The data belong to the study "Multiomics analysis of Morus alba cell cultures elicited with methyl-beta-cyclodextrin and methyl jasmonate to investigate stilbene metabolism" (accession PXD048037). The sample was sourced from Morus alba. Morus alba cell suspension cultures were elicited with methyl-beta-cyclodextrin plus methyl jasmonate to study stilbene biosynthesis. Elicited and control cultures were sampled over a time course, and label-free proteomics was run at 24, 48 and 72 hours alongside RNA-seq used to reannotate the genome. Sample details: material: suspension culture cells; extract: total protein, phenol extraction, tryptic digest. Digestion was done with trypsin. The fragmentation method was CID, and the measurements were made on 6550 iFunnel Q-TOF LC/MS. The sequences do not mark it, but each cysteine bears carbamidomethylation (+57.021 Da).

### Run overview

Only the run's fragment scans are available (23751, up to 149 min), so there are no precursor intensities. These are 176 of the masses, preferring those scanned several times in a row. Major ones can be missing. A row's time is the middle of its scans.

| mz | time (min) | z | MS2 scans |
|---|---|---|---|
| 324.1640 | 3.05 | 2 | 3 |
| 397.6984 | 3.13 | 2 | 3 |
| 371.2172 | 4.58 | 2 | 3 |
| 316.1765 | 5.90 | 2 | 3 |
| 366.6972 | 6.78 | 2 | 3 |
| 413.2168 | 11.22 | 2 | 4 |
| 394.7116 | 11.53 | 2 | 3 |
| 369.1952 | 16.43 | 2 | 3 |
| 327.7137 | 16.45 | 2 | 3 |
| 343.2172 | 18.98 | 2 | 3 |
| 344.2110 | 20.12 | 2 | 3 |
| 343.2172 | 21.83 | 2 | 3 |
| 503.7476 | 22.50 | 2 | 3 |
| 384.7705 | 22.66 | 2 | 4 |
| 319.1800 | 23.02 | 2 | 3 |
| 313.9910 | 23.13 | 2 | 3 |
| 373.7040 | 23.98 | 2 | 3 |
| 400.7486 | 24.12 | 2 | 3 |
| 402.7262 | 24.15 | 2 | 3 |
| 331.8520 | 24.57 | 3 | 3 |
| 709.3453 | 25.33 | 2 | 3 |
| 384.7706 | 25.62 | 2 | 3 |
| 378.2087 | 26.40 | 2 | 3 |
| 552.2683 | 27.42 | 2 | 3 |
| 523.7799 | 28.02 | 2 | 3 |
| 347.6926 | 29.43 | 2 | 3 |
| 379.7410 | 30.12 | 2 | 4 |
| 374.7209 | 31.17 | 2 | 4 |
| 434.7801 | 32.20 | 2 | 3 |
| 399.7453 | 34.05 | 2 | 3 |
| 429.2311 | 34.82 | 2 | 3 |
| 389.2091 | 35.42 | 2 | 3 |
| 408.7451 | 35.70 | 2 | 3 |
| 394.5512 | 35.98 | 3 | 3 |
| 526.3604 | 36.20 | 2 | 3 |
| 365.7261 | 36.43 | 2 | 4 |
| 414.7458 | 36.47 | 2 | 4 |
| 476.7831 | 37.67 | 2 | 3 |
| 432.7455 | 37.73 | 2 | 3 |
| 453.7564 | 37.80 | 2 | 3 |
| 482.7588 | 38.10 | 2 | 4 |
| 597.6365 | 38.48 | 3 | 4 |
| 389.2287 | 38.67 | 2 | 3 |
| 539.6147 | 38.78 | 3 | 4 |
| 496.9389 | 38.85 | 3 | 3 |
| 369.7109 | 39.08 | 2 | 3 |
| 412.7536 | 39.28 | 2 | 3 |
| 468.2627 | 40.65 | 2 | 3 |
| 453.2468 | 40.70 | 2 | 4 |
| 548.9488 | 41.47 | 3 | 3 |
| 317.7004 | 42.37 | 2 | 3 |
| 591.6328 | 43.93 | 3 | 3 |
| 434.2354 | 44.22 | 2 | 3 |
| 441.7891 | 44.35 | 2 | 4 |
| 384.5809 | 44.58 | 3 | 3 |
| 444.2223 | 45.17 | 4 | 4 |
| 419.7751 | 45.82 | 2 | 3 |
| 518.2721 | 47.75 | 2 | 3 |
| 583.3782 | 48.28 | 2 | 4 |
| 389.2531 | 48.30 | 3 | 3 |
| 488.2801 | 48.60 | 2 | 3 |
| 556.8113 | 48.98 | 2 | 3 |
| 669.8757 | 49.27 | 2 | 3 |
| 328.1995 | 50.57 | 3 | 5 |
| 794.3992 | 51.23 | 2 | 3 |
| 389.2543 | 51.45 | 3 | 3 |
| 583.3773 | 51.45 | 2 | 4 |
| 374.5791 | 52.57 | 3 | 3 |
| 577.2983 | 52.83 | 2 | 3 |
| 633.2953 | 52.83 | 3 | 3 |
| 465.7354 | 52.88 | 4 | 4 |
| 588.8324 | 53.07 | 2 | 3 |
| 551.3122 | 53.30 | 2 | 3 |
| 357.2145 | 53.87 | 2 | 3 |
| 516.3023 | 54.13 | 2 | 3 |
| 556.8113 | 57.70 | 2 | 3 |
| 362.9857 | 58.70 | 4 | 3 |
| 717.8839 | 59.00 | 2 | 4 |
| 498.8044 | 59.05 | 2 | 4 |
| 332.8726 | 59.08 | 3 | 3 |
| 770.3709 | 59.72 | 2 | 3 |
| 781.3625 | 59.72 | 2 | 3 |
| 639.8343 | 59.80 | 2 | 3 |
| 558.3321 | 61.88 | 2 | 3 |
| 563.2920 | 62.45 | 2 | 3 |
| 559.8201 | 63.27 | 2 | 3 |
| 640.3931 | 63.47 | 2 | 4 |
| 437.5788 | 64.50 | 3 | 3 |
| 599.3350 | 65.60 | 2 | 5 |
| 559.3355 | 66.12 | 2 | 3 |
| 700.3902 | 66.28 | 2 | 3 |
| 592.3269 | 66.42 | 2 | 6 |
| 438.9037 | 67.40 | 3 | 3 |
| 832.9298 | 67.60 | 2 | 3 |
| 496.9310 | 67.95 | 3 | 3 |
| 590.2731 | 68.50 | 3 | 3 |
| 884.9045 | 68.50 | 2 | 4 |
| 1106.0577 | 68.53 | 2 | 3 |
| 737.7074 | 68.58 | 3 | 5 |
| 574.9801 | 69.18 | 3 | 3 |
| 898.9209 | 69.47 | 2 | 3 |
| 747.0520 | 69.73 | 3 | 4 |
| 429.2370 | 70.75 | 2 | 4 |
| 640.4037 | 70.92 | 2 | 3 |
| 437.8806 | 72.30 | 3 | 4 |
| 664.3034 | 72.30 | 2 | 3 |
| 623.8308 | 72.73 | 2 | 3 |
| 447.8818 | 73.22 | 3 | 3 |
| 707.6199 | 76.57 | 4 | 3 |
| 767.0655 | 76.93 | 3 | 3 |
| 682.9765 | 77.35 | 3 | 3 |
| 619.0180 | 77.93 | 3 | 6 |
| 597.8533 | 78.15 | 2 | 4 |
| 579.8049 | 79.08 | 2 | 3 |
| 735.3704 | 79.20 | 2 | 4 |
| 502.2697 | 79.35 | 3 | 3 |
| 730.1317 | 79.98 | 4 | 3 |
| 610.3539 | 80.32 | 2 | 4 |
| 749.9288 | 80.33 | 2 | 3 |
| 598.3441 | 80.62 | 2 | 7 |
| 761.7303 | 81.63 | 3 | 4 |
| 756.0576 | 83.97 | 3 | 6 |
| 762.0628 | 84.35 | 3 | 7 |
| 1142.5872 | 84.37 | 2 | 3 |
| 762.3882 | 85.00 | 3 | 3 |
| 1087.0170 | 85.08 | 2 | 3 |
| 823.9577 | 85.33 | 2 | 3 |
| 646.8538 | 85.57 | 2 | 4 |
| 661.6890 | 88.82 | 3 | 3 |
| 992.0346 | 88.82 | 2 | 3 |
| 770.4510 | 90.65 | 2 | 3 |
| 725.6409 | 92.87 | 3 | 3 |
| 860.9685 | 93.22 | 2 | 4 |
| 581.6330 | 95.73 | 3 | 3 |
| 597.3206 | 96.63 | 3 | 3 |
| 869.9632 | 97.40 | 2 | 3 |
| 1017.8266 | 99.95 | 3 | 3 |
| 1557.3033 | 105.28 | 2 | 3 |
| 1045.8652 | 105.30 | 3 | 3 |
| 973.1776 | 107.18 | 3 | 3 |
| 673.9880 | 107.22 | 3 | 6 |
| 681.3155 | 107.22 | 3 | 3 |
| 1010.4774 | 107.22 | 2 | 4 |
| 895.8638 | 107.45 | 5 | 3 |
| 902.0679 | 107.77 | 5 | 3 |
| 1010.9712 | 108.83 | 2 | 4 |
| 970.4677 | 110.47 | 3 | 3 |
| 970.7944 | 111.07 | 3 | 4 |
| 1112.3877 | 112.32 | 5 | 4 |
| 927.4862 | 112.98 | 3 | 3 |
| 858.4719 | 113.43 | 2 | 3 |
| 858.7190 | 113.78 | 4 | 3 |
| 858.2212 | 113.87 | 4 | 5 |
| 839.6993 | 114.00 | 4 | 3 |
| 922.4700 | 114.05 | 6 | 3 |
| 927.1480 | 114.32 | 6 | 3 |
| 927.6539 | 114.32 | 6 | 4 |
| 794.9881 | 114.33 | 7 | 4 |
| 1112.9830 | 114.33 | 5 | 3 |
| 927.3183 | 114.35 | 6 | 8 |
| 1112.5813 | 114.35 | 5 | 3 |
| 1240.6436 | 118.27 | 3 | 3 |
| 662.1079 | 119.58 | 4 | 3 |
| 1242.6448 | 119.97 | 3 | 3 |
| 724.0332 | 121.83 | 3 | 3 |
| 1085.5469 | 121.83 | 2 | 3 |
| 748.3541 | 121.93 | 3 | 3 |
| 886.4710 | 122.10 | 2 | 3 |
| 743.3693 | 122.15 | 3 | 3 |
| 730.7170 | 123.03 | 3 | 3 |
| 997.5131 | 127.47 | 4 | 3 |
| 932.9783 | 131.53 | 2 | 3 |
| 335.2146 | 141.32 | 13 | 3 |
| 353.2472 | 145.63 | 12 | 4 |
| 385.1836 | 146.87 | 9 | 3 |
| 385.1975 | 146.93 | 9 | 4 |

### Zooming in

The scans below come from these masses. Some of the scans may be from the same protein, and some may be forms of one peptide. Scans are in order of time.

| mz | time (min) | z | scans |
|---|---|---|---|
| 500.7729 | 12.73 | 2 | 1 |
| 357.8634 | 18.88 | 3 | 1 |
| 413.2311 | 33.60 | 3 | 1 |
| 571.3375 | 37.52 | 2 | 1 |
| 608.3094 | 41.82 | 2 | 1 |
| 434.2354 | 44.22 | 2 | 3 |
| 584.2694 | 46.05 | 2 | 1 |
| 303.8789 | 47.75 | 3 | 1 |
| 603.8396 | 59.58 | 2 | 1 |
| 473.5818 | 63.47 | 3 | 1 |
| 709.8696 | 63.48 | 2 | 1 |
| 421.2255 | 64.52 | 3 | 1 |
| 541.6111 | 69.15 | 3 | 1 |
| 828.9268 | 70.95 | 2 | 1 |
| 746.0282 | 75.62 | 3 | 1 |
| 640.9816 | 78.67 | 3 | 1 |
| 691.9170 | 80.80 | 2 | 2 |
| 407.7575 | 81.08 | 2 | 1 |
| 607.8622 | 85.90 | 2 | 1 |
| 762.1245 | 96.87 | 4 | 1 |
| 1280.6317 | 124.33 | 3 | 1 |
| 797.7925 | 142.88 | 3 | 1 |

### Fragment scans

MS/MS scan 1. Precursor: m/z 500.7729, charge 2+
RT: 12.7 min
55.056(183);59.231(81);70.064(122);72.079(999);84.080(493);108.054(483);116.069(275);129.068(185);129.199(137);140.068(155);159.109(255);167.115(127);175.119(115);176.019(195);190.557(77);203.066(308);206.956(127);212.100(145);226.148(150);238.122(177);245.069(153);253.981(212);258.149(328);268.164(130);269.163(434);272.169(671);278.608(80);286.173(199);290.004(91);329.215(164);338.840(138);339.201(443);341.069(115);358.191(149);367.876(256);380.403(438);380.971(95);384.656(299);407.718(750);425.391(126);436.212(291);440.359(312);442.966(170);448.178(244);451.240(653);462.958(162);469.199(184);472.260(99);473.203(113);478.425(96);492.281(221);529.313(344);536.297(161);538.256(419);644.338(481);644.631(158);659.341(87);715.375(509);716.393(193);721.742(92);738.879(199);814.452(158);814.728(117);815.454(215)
Candidate sequences:
  VSVADEKPR | 99%
From: 31 kDa ribonucleoprotein (L484_018949, W9RV57, Morus notabilis)
Ions assigned:
* 70.064 = imm. P
* 72.079 = imm. V
* 84.080 = imm. K-NH3
* 175.119 = y1
* 268.164 = b3-H2O
* 272.169 = y2
* 286.173 = b3
* 339.201 = b4-H2O
* 358.191 = y6++
* 407.718 = y7++
* 451.240 = y8++
* 529.313 = y4
* 644.338 = y5
* 715.375 = y6
* 814.452 = y7

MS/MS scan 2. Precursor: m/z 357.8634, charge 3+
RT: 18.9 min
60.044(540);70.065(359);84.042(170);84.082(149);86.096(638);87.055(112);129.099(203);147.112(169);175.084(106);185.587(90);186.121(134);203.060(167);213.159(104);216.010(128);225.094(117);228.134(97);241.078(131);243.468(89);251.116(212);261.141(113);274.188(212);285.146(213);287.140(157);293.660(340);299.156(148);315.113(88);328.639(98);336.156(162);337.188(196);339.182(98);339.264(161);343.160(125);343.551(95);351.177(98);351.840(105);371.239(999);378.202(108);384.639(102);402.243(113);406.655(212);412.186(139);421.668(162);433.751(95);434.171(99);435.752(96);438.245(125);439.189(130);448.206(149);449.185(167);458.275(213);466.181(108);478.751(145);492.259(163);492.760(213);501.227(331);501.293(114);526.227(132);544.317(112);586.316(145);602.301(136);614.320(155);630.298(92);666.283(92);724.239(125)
Candidate sequences:
  AGKEDISPVR | 80%
From: Putative carboxylesterase 6 (L484_002486, W9RTE1, Morus notabilis), if the peptide is right
Ions assigned:
* 60.044 = imm. S
* 70.065 = imm. P
* 86.096 = imm. L/I
* 186.121 = y3++
* 251.116 = b5++
* 274.188 = y2
* 351.177 = b7++
* 371.239 = y3
* 458.275 = y4
* 492.259 = y9-NH3++
* 501.227 = b5
* 586.316 = a6
* 614.320 = b6

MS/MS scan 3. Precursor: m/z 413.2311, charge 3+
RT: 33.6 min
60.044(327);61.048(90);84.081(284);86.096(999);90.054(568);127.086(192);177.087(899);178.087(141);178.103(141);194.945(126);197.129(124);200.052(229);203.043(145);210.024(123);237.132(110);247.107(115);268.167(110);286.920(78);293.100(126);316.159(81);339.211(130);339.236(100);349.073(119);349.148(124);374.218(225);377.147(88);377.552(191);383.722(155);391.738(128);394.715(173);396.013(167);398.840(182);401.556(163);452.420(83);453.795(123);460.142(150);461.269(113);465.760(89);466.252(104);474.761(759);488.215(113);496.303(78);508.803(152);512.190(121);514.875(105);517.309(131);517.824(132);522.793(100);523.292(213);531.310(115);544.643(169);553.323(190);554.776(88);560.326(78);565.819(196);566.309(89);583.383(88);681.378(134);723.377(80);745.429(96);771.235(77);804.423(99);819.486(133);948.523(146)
Candidate sequences: no confident match

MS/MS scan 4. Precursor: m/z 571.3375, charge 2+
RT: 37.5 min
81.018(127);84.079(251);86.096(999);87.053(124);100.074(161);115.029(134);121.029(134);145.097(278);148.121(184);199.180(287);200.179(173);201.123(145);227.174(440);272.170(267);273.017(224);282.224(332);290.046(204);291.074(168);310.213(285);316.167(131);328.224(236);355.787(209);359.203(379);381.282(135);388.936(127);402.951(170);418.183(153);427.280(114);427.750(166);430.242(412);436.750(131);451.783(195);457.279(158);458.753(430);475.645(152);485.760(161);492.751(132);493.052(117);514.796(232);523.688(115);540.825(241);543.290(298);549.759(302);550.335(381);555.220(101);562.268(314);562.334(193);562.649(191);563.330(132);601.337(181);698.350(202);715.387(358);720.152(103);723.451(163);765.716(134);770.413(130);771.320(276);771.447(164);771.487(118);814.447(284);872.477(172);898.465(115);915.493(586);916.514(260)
Candidate sequences:
  LLTVNK[Carbamyl]ASPR | 90%
From: 31 kDa ribonucleoprotein (L484_018949, W9RV57, Morus notabilis)
Ions assigned:
* 86.096 = imm. L/I
* 199.180 = a2
* 227.174 = b2
* 272.170 = y2
* 310.213 = b3-H2O
* 328.224 = b3
* 359.203 = y3
* 430.242 = y4
* 514.796 = y9++
* 562.334 = prec-H2O++
* 601.337 = y5
* 698.350 = y6-NH3
* 715.387 = y6
* 814.447 = y7
* 898.465 = y8-NH3
* 915.493 = y8

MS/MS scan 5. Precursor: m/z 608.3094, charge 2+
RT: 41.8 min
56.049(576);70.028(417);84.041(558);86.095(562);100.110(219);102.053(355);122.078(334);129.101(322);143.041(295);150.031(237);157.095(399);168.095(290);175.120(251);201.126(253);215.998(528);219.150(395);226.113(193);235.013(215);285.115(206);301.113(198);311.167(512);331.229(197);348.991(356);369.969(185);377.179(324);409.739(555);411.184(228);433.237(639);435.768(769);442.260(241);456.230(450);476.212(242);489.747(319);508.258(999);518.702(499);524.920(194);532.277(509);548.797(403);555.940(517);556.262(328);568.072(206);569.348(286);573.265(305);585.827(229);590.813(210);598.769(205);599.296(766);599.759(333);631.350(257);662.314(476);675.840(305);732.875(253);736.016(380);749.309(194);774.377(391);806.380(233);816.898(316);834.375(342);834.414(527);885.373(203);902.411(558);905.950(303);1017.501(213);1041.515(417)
Candidate sequences:
  SLLQEGEFHR | 85%
From: ferroxidase (L484_022224, W9R035, Morus notabilis)
Ions assigned:
* 86.095 = imm. L/I
* 175.120 = y1
* 201.126 = b2
* 442.260 = b4
* 508.258 = y8++
* 599.296 = prec-H2O++
* 885.373 = y7-NH3
* 902.411 = y7
* 1041.515 = b9

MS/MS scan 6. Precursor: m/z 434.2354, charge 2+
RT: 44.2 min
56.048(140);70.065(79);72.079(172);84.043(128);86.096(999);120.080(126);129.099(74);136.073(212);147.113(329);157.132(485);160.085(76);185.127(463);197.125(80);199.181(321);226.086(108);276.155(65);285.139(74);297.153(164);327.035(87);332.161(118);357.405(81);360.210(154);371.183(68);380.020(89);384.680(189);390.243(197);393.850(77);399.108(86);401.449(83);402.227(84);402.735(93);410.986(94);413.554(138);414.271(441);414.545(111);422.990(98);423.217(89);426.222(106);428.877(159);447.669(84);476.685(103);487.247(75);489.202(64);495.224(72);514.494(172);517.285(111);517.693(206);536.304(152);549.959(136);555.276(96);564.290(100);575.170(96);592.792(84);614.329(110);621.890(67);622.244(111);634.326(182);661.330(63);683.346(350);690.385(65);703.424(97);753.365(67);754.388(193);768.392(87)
Candidate sequences:
  LAM[Oxidation]LFEK | 99%
From: 31 kDa ribonucleoprotein (L484_018949, W9RV57, Morus notabilis)
Ions assigned:
* 84.043 = imm. E-H2O
* 86.096 = imm. L/I
* 120.080 = imm. F
* 147.113 = y1
* 157.132 = a2
* 185.127 = b2
* 276.155 = y2
* 332.161 = b3
* 423.217 = y3
* 536.304 = y4
* 683.346 = y5
* 754.388 = y6

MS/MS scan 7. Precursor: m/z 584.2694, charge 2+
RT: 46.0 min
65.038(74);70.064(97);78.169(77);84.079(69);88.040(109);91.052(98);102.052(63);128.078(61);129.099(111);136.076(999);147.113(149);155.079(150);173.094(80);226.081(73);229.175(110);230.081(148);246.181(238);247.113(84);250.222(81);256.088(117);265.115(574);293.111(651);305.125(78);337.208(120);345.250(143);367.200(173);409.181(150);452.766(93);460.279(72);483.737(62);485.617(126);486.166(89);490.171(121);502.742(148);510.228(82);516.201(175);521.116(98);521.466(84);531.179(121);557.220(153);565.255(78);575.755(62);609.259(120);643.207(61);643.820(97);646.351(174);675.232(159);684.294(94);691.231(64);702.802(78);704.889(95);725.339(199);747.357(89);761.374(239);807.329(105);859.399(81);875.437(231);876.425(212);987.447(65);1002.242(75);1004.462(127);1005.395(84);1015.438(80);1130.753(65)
Candidate sequences:
  YENDWDVVK | 99%
From: 2,3-bisphosphoglycerate-independent phosphoglycerate mutase (L484_022764, W9SCE4, Morus notabilis)
Ions assigned:
* 88.040 = imm. D
* 136.076 = imm. Y
* 147.113 = y1
* 246.181 = y2
* 265.115 = a2
* 293.111 = b2
* 345.250 = y3
* 460.279 = y4
* 502.742 = y8++
* 575.755 = prec-NH3++
* 646.351 = y5
* 691.231 = b5-NH3
* 761.374 = y6
* 875.437 = y7
* 987.447 = y8-NH3
* 1004.462 = y8

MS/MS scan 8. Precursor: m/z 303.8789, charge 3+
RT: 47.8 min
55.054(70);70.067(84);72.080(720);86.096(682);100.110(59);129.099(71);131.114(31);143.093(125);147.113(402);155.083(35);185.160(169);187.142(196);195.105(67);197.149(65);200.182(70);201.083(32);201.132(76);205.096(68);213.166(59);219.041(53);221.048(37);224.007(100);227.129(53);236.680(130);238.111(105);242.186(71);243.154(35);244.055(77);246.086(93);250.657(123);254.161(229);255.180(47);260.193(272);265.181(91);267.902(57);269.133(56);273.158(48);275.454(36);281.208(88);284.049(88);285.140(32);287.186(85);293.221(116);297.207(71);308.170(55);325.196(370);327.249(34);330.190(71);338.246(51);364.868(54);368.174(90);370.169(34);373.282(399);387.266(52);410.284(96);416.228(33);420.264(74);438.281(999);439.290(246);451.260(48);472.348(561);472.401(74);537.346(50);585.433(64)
Candidate sequences:
  RPALVLLK | 99%
From: Protein disulfide-isomerase (L484_007658, W9RV77, Morus notabilis)
Ions assigned:
* 70.067 = imm. P
* 72.080 = imm. V
* 86.096 = imm. L/I
* 147.113 = y1
* 187.142 = y3++
* 236.680 = y4++
* 242.186 = y2-H2O
* 254.161 = b2
* 260.193 = y2
* 293.221 = y5++
* 297.207 = a3
* 308.170 = b3-NH3
* 325.196 = b3
* 373.282 = y3
* 410.284 = a4
* 420.264 = b4-H2O
* 438.281 = b4
* 472.348 = y4
* 537.346 = b5
* 585.433 = y5

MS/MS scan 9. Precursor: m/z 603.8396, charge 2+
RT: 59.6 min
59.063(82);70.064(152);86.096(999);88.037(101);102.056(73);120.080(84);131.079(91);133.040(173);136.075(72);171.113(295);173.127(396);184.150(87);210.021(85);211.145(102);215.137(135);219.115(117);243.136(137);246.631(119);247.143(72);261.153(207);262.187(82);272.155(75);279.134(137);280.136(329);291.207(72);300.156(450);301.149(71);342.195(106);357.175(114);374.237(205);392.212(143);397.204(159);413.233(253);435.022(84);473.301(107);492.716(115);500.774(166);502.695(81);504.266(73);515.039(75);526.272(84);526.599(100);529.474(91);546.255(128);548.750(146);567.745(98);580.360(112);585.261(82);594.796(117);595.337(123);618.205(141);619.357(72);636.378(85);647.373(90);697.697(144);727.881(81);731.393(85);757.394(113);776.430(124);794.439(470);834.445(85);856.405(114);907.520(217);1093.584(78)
Candidate sequences:
  LGELGTYVLNK | 99%
From: ferroxidase (L484_022224, W9R035, Morus notabilis)
Ions assigned:
* 86.096 = imm. L/I
* 102.056 = imm. E
* 136.075 = imm. Y
* 171.113 = b2
* 261.153 = y2
* 300.156 = b3
* 357.175 = internal-GELG
* 374.237 = y3
* 413.233 = b4
* 473.301 = y4
* 595.337 = prec-NH3++
* 619.357 = y5-NH3
* 636.378 = y5
* 776.430 = y7-H2O
* 794.439 = y7
* 907.520 = y8
* 1093.584 = y10

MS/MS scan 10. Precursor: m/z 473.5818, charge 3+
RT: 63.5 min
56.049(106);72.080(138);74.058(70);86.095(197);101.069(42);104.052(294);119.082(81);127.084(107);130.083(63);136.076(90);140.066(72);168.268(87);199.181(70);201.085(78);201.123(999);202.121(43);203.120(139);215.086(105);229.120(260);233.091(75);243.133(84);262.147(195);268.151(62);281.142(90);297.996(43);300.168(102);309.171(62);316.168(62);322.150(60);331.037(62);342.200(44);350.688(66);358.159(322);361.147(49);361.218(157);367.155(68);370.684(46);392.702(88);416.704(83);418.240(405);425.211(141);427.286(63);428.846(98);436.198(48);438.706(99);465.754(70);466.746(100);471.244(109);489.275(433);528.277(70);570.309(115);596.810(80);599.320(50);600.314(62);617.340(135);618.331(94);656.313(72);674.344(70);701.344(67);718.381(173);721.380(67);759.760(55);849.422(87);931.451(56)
Candidate sequences:
  DIELVMTQAGVSR | 99%
From: Nascent polypeptide-associated complex subunit alpha-like protein (L484_002489, W9S3Y1, Morus notabilis)
Ions assigned:
* 72.080 = imm. V
* 74.058 = imm. T
* 86.095 = imm. L/I
* 101.069 = imm. Q
* 104.052 = imm. M
* 201.123 = a2
* 229.120 = b2
* 243.133 = internal-IE
* 262.147 = y2
* 300.168 = y6-H2O++
* 309.171 = y6++
* 342.200 = internal-ELV
* 350.688 = y7-H2O++
* 358.159 = b3
* 361.218 = y3
* 416.704 = y8-NH3++
* 418.240 = y4
* 425.211 = y8++
* 471.244 = b4
* 489.275 = y5
* 570.309 = b5
* 599.320 = y6-H2O
* 600.314 = y6-NH3
* 617.340 = y6
* 701.344 = b6
* 718.381 = y7
* 849.422 = y8
* 931.451 = y9-NH3

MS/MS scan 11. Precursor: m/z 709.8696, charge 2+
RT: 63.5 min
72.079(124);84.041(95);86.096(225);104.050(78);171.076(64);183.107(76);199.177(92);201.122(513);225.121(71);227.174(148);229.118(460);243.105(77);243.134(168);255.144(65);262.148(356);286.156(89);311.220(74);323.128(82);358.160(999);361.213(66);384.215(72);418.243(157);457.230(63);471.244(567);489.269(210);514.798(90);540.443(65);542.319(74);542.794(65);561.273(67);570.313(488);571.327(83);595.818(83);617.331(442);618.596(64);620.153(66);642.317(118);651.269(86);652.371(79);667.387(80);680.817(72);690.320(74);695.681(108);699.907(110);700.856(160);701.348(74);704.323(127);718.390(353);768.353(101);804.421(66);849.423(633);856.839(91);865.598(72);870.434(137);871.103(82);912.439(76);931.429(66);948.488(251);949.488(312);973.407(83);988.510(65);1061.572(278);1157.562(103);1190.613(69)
The same neutral mass as scan 10, at another charge and at about the same time. The peaks in common include scan 10's b6, y2, y3, y4, y5, y6, y7 and y8.
Candidate sequences:
  DIELVMTQAGVSR | 99%
From: Nascent polypeptide-associated complex subunit alpha-like protein (L484_002489, W9S3Y1, Morus notabilis)
Ions assigned:
* 72.079 = imm. V
* 86.096 = imm. L/I
* 104.050 = imm. M
* 201.122 = a2
* 225.121 = internal-IE-H2O
* 229.118 = b2
* 243.134 = internal-IE
* 262.148 = y2
* 358.160 = b3
* 361.213 = y3
* 418.243 = y4
* 471.244 = b4
* 489.269 = y5
* 542.319 = a5
* 570.313 = b5
* 595.818 = y11++
* 617.331 = y6
* 700.856 = prec-H2O++
* 701.348 = b6
* 718.390 = y7
* 849.423 = y8
* 912.439 = b8-H2O
* 948.488 = y9
* 1061.572 = y10
* 1190.613 = y11

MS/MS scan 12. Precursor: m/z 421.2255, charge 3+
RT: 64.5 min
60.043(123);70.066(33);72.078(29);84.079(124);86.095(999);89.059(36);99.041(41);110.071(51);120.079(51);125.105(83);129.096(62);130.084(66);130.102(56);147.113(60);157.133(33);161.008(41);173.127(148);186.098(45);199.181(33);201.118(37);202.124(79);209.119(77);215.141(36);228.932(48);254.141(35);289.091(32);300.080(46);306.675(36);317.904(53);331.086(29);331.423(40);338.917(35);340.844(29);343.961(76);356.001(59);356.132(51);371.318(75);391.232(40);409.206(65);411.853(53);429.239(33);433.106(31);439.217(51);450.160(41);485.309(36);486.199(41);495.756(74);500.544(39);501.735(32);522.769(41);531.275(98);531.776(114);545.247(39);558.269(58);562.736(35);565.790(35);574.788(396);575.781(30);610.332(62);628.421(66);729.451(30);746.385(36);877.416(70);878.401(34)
Candidate sequences:
  LSAIMHSIFDK | 99%
From: Phospholipase-like protein (L484_008367, W9SLU2, Morus notabilis)
Ions assigned:
* 86.095 = imm. L/I
* 110.071 = imm. H
* 120.079 = imm. F
* 130.084 = y1-NH3
* 147.113 = y1
* 173.127 = a2
* 409.206 = y3
* 439.217 = y7++
* 495.756 = y8++
* 522.769 = y9-NH3++
* 531.275 = y9++
* 531.776 = y9++ isotope
* 565.790 = y10-H2O++
* 574.788 = y10++
* 746.385 = y6
* 877.416 = y7

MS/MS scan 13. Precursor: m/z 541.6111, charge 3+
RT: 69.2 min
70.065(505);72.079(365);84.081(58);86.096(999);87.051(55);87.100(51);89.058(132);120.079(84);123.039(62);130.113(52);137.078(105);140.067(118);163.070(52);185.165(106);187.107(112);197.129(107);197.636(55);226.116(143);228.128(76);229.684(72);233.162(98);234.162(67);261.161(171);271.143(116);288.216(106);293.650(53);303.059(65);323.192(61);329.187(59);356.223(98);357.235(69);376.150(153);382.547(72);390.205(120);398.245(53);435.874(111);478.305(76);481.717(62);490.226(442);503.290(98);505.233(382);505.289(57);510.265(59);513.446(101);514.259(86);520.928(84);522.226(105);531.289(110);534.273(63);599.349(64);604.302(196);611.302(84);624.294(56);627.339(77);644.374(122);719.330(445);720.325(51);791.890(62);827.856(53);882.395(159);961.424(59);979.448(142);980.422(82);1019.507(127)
Candidate sequences:
  IFVGNLPYDVDSQR | 99%
From: 31 kDa ribonucleoprotein (L484_018949, W9RV57, Morus notabilis)
Ions assigned:
* 70.065 = imm. P
* 72.079 = imm. V
* 86.096 = imm. L/I
* 87.100 = imm. L/I isotope
* 120.079 = imm. F
* 233.162 = a2
* 261.161 = b2
* 293.650 = y5-H2O++
* 376.150 = internal-PYD
* 390.205 = y3
* 481.717 = y8-NH3++
* 490.226 = y8++
* 505.233 = y4
* 514.259 = b5-NH3
* 531.289 = b5
* 604.302 = y5
* 627.339 = b6-NH3
* 644.374 = b6
* 719.330 = y6
* 882.395 = y7
* 961.424 = y8-H2O
* 979.448 = y8
* 1019.507 = b9

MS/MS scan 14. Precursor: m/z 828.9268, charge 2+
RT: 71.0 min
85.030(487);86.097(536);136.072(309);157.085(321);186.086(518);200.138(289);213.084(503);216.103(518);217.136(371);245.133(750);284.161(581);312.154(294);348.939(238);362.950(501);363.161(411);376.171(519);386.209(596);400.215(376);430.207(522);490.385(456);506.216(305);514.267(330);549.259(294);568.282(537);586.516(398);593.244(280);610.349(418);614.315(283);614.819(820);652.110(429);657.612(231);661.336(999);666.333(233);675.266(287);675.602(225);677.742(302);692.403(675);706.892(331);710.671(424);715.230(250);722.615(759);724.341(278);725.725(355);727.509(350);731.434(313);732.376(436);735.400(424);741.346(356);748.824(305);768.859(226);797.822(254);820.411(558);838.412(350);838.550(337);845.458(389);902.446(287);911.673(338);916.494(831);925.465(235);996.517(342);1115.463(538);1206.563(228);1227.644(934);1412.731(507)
Candidate sequences:
  IMANPDVALAFQNPR | 99%
From: Protein TIC 40, chloroplastic (L484_009630, W9R4M4, Morus notabilis)
Ions assigned:
* 86.097 = imm. L/I
* 217.136 = a2
* 245.133 = b2
* 312.154 = internal-PDV
* 386.209 = y3
* 430.207 = b4
* 514.267 = y4
* 614.315 = y11++
* 661.336 = y5
* 724.341 = b7-NH3
* 732.376 = y6
* 741.346 = b7
* 820.411 = prec-NH3++
* 845.458 = y7
* 916.494 = y8
* 925.465 = b9
* 996.517 = b10
* 1227.644 = y11
* 1412.731 = y13

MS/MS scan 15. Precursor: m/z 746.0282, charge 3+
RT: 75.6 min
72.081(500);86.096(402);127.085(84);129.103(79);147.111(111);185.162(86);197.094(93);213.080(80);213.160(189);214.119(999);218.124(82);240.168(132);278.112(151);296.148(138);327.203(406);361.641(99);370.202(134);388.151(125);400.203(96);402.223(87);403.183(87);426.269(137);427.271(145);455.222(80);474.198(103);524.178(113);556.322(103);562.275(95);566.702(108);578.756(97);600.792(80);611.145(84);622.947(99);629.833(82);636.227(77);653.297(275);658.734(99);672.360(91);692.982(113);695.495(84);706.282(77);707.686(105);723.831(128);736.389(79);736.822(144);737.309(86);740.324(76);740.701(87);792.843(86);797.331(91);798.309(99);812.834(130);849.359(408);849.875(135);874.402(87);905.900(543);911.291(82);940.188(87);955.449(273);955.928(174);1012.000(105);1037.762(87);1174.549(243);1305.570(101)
Candidate sequences:
  VNIVINYDMPDSADTYLHR | 90%
From: RNA helicase (L484_011633, W9RQF9, Morus notabilis)
Ions assigned:
* 72.081 = imm. V
* 86.096 = imm. L/I
* 197.094 = b2-NH3
* 213.160 = internal-IV
* 214.119 = b2
* 278.112 = internal-NY
* 327.203 = b3
* 426.269 = b4
* 524.178 = internal-NYDM
* 653.297 = y11++
* 849.359 = y14++
* 905.900 = y15++
* 955.449 = y16++
* 1012.000 = y17++
* 1174.549 = y10
* 1305.570 = y11

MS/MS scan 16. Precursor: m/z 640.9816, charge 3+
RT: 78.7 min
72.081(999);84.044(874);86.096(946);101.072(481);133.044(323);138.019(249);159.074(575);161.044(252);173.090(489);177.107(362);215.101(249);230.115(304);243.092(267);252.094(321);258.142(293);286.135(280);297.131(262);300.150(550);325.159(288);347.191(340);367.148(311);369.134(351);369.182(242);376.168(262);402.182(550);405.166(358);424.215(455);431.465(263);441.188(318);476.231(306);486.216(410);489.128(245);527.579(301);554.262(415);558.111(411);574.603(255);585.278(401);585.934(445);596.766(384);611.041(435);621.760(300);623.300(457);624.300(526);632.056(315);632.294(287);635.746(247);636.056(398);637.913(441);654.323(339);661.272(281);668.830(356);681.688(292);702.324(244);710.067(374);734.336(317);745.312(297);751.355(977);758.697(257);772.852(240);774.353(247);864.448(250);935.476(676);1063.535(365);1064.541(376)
Candidate sequences:
  ADVAEVCIQALQFEEAK | 99%
From: NAD(P)-binding domain-containing protein (L484_021269, W9SIH0, Morus notabilis)
Ions assigned:
* 72.081 = imm. V
* 84.044 = imm. E-H2O
* 86.096 = imm. L/I
* 133.044 = imm. C(cam)
* 159.074 = a2
* 258.142 = a3
* 286.135 = b3
* 347.191 = y3
* 424.215 = y7-NH3++
* 476.231 = y4
* 486.216 = b5
* 585.278 = b6
* 623.300 = y5
* 668.830 = y11++
* 734.336 = y6-NH3
* 745.312 = b7
* 751.355 = y6
* 864.448 = y7
* 935.476 = y8
* 1063.535 = y9
* 1064.541 = y9 isotope

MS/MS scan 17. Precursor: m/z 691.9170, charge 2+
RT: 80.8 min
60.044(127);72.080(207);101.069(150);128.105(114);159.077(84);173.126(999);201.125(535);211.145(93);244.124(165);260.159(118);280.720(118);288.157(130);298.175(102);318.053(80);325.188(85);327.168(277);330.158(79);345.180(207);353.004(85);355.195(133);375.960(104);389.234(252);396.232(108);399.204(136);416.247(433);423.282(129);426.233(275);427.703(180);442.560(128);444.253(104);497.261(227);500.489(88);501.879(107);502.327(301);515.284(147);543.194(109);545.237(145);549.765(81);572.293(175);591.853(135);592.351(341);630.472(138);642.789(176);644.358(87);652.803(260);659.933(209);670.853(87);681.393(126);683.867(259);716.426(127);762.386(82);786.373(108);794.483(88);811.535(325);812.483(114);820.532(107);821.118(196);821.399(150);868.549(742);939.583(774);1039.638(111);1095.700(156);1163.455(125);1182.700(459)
Candidate sequences:
  TVSGVAGPLVILEK | 99%
From: V-type proton ATPase subunit (L484_006060, W9QL95, Morus notabilis)
Ions assigned:
* 60.044 = imm. S
* 72.080 = imm. V
* 173.126 = a2
* 201.125 = b2
* 211.145 = internal-PL
* 260.159 = a3
* 288.157 = b3
* 325.188 = internal-VAGP
* 327.168 = b4-H2O
* 345.180 = b4
* 389.234 = y3
* 426.233 = b5-H2O
* 444.253 = b5
* 502.327 = y4
* 515.284 = b6
* 572.293 = b7
* 591.853 = y12++
* 811.535 = y7
* 868.549 = y8
* 939.583 = y9
* 1182.700 = y12

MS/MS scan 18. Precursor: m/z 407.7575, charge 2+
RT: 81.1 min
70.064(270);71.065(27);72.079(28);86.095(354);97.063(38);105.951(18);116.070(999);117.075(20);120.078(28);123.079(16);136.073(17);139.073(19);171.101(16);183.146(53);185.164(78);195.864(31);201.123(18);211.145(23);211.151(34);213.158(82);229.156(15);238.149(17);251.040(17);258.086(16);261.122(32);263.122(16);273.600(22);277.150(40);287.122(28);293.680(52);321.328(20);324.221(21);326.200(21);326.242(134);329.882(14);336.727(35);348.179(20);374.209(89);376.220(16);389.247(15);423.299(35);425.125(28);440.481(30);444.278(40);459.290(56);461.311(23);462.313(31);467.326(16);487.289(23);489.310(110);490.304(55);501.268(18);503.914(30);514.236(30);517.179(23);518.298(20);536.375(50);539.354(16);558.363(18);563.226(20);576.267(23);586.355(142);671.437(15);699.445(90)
Candidate sequences:
  IVIYPIP | 80%
From: Quinone oxidoreductase-like protein (L484_020497, W9S0M4, Morus notabilis), if the peptide is right
Ions assigned:
* 70.064 = imm. P
* 72.079 = imm. V
* 86.095 = imm. L/I
* 116.070 = y1
* 136.073 = imm. Y
* 185.164 = a2
* 211.145 = y2-H2O
* 213.158 = b2
* 229.156 = y2
* 261.122 = internal-YP
* 326.200 = y3
* 326.242 = b3
* 376.220 = internal-VIY
* 461.311 = a4
* 487.289 = internal-IYPI
* 489.310 = b4
* 558.363 = a5
* 586.355 = b5
* 699.445 = b6

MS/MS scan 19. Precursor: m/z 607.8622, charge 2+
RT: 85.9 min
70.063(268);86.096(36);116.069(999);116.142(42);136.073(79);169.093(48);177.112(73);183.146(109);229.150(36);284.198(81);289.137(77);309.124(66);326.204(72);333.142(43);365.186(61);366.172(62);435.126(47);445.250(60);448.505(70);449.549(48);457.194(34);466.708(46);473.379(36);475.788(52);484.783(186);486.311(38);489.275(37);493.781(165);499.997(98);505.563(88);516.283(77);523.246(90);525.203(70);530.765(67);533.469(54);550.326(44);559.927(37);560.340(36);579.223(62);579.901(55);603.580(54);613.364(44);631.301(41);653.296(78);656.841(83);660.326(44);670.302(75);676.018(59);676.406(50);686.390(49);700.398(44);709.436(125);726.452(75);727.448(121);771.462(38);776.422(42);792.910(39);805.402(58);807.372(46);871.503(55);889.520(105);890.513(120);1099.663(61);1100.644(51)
Candidate sequences:
  ATGK[Carbamyl]IVIYPIP | 50%
  [Carbamyl]-ATGKIVIYPIP | 35%
Positional isomers that this scan does not fully resolve.
From: Quinone oxidoreductase-like protein (L484_020497, W9S0M4, Morus notabilis)
Ions assigned (top candidate):
* 70.063 = imm. P
* 86.096 = imm. L/I
* 116.069 = y1
* 136.073 = imm. Y
* 229.150 = y2
* 326.204 = y3
* 445.250 = b8++
* 484.783 = b9-H2O++
* 489.275 = y4
* 493.781 = b9++
* 550.326 = b10++
* 613.364 = b6
* 709.436 = b7-NH3
* 726.452 = b7
* 871.503 = b8-H2O
* 889.520 = b8
* 1099.663 = b10

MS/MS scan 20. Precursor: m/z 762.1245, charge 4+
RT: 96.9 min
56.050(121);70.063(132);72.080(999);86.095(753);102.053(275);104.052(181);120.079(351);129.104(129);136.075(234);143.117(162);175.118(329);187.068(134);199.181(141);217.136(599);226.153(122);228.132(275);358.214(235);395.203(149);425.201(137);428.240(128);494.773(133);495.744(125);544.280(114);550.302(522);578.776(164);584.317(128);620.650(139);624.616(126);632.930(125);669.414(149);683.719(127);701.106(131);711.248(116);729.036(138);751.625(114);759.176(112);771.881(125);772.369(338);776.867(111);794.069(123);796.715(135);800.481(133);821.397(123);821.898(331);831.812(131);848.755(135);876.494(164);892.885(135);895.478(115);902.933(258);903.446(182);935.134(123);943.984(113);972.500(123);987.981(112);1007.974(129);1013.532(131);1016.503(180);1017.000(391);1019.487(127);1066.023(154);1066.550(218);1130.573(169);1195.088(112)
Candidate sequences:
  MILDAIEQVGGIYVVTADHGNAEDMVKR selected as M+1 | 50%
  MILDAIEQ[Deamidated]VGGIYVVTADHGNAEDMVKR | 40%
A deamidated peptide is hard to tell from a heavier isotope of the unmodified one.
From: 2,3-bisphosphoglycerate-independent phosphoglycerate mutase (L484_022764, W9SCE4, Morus notabilis)
Ions assigned (top candidate):
* 72.080 = imm. V
* 86.095 = imm. L/I
* 102.053 = imm. E
* 104.052 = imm. M
* 136.075 = imm. Y
* 175.118 = y1
* 217.136 = a2
* 228.132 = internal-QV
* 358.214 = b3
* 544.280 = b5
* 578.776 = y10++
* 771.881 = y14++
* 796.715 = y22+++
* 821.397 = y15++
* 821.898 = y15++ isotope
* 902.933 = y16++
* 987.981 = y18++
* 1007.974 = y19-NH3++
* 1013.532 = b9
* 1016.503 = y19++
* 1017.000 = y19++ isotope
* 1019.487 = y9
* 1066.023 = y20++

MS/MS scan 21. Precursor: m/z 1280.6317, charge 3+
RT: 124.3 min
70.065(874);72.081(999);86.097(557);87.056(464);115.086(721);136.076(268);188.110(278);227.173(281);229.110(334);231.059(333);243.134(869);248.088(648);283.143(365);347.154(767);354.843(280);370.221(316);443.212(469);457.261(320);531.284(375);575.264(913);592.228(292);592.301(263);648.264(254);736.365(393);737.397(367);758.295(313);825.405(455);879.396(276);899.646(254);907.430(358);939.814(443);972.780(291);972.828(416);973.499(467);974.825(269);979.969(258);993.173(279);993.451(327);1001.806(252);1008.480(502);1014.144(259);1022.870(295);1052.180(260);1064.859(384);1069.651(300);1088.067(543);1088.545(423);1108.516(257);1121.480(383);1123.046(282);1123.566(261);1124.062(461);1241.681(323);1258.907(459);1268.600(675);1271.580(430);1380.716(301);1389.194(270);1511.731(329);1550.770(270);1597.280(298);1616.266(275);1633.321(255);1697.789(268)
Candidate sequences:
  SDVPQGGLANVAATVMN[Deamidated]LHGLEAPSNYETTLIEVVDN | 25%
  SDVPQGGLANVAATVMNLHGLEAPSNYETTLIEVVDN selected as M+1 | 20%
  SDVPQGGLANVAATVMNLHGLEAPSN[Deamidated]YETTLIEVVDN | 10%
From: 2,3-bisphosphoglycerate-independent phosphoglycerate mutase (L484_022764, W9SCE4, Morus notabilis), if the peptide is right
Ions assigned (top candidate):
* 70.065 = imm. P
* 72.081 = imm. V
* 86.097 = imm. L/I
* 87.056 = imm. N
* 136.076 = imm. Y
* 231.059 = y2-NH3
* 248.088 = y2
* 347.154 = y3
* 443.212 = internal-EVVD
* 575.264 = y5
* 736.365 = b8-H2O
* 825.405 = b9
* 1088.545 = b22++
* 1124.062 = b23++
* 1271.580 = y23-NH3++
* 1380.716 = b15
* 1511.731 = b16
* 1633.321 = b32++

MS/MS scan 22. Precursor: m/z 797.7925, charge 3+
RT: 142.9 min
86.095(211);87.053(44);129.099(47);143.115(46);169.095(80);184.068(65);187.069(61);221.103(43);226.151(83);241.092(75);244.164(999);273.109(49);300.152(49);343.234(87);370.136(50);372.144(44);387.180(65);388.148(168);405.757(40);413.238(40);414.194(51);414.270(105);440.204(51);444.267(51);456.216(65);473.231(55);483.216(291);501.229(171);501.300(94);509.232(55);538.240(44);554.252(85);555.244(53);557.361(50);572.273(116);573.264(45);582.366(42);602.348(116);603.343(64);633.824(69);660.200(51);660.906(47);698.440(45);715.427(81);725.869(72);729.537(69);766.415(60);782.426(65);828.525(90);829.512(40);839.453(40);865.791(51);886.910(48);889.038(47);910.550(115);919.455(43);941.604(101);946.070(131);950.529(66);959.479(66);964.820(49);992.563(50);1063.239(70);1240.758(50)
Candidate sequences:
  DANSIAPAIQGIDALIILTSAVPK | 99%
From: NAD(P)-binding domain-containing protein (L484_021269, W9SIH0, Morus notabilis)
Ions assigned:
* 86.095 = imm. L/I
* 187.069 = b2
* 244.164 = y2
* 343.234 = y3
* 370.136 = b4-H2O
* 388.148 = b4
* 405.757 = y8-H2O++
* 413.238 = internal-IDAL
* 414.270 = y4
* 483.216 = b5-H2O
* 501.229 = b5
* 501.300 = y5
* 554.252 = b6-H2O
* 555.244 = b6-NH3
* 572.273 = b6
* 602.348 = y6
* 715.427 = y7
* 828.525 = y8
* 910.550 = y18++
* 941.604 = y9
* 946.070 = y19++
* 1240.758 = y12

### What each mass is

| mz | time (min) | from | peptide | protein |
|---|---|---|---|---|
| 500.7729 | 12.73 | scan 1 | VSVADEKPR | 31 kDa ribonucleoprotein (W9RV57) |
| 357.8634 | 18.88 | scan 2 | AGKEDISPVR (uncertain) | Putative carboxylesterase 6 (W9RTE1), if the peptide is right |
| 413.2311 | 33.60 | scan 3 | unassigned | - |
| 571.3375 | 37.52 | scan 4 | LLTVNK[Carbamyl]ASPR | 31 kDa ribonucleoprotein (W9RV57) |
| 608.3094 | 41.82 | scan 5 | SLLQEGEFHR | ferroxidase (W9R035) |
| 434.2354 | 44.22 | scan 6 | LAM[Oxidation]LFEK | 31 kDa ribonucleoprotein (W9RV57) |
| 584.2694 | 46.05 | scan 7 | YENDWDVVK | 2,3-bisphosphoglycerate-independent phosphoglycerate mutase (W9SCE4) |
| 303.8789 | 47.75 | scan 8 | RPALVLLK | Protein disulfide-isomerase (W9RV77) |
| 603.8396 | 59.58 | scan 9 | LGELGTYVLNK | ferroxidase (W9R035) |
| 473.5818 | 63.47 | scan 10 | DIELVMTQAGVSR | Nascent polypeptide-associated complex subunit alpha-like protein (W9S3Y1) |
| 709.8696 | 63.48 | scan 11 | DIELVMTQAGVSR | Nascent polypeptide-associated complex subunit alpha-like protein (W9S3Y1) |
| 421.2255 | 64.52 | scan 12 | LSAIMHSIFDK | Phospholipase-like protein (W9SLU2) |
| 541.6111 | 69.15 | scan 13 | IFVGNLPYDVDSQR | 31 kDa ribonucleoprotein (W9RV57) |
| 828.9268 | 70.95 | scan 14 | IMANPDVALAFQNPR | Protein TIC 40, chloroplastic (W9R4M4) |
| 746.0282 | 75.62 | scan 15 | VNIVINYDMPDSADTYLHR | RNA helicase (W9RQF9) |
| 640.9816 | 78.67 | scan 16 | ADVAEVCIQALQFEEAK | NAD(P)-binding domain-containing protein (W9SIH0) |
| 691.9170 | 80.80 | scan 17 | TVSGVAGPLVILEK | V-type proton ATPase subunit (W9QL95) |
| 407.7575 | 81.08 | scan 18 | IVIYPIP (uncertain) | Quinone oxidoreductase-like protein (W9S0M4), if the peptide is right |
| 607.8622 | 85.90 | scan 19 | ATGK[Carbamyl]IVIYPIP (site uncertain) | Quinone oxidoreductase-like protein (W9S0M4) |
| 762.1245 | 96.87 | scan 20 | MILDAIEQVGGIYVVTADHGNAEDMVKR selected as M+1 (uncertain) | 2,3-bisphosphoglycerate-independent phosphoglycerate mutase (W9SCE4) |
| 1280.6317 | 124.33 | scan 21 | SDVPQGGLANVAATVMN[Deamidated]LHGLEAPSNYETTLIEVVDN (only a guess) | 2,3-bisphosphoglycerate-independent phosphoglycerate mutase (W9SCE4), if the peptide is right |
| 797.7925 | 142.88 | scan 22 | DANSIAPAIQGIDALIILTSAVPK | NAD(P)-binding domain-containing protein (W9SIH0) |

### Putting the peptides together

- Scans 1, 4, 6 and 13: 4 peptides of 31 kDa ribonucleoprotein (L484_018949, W9RV57, Morus notabilis). These scans cover residues 143-163, 211-220 and 308-316 of its 319 residues.
- Scans 5 and 9: 2 peptides of ferroxidase (L484_022224, W9R035, Morus notabilis). These scans cover residues 83-92 and 130-140 of its 196 residues.
- Scans 7 and 20: 2 peptides of 2,3-bisphosphoglycerate-independent phosphoglycerate mutase (L484_022764, W9SCE4, Morus notabilis). These scans cover residues 214-222 and 454-481 of its 559 residues. Scan 21 may belong here too.
- Scans 16 and 22: 2 peptides of NAD(P)-binding domain-containing protein (L484_021269, W9SIH0, Morus notabilis). These scans cover residues 129-152 and 276-292 of its 323 residues.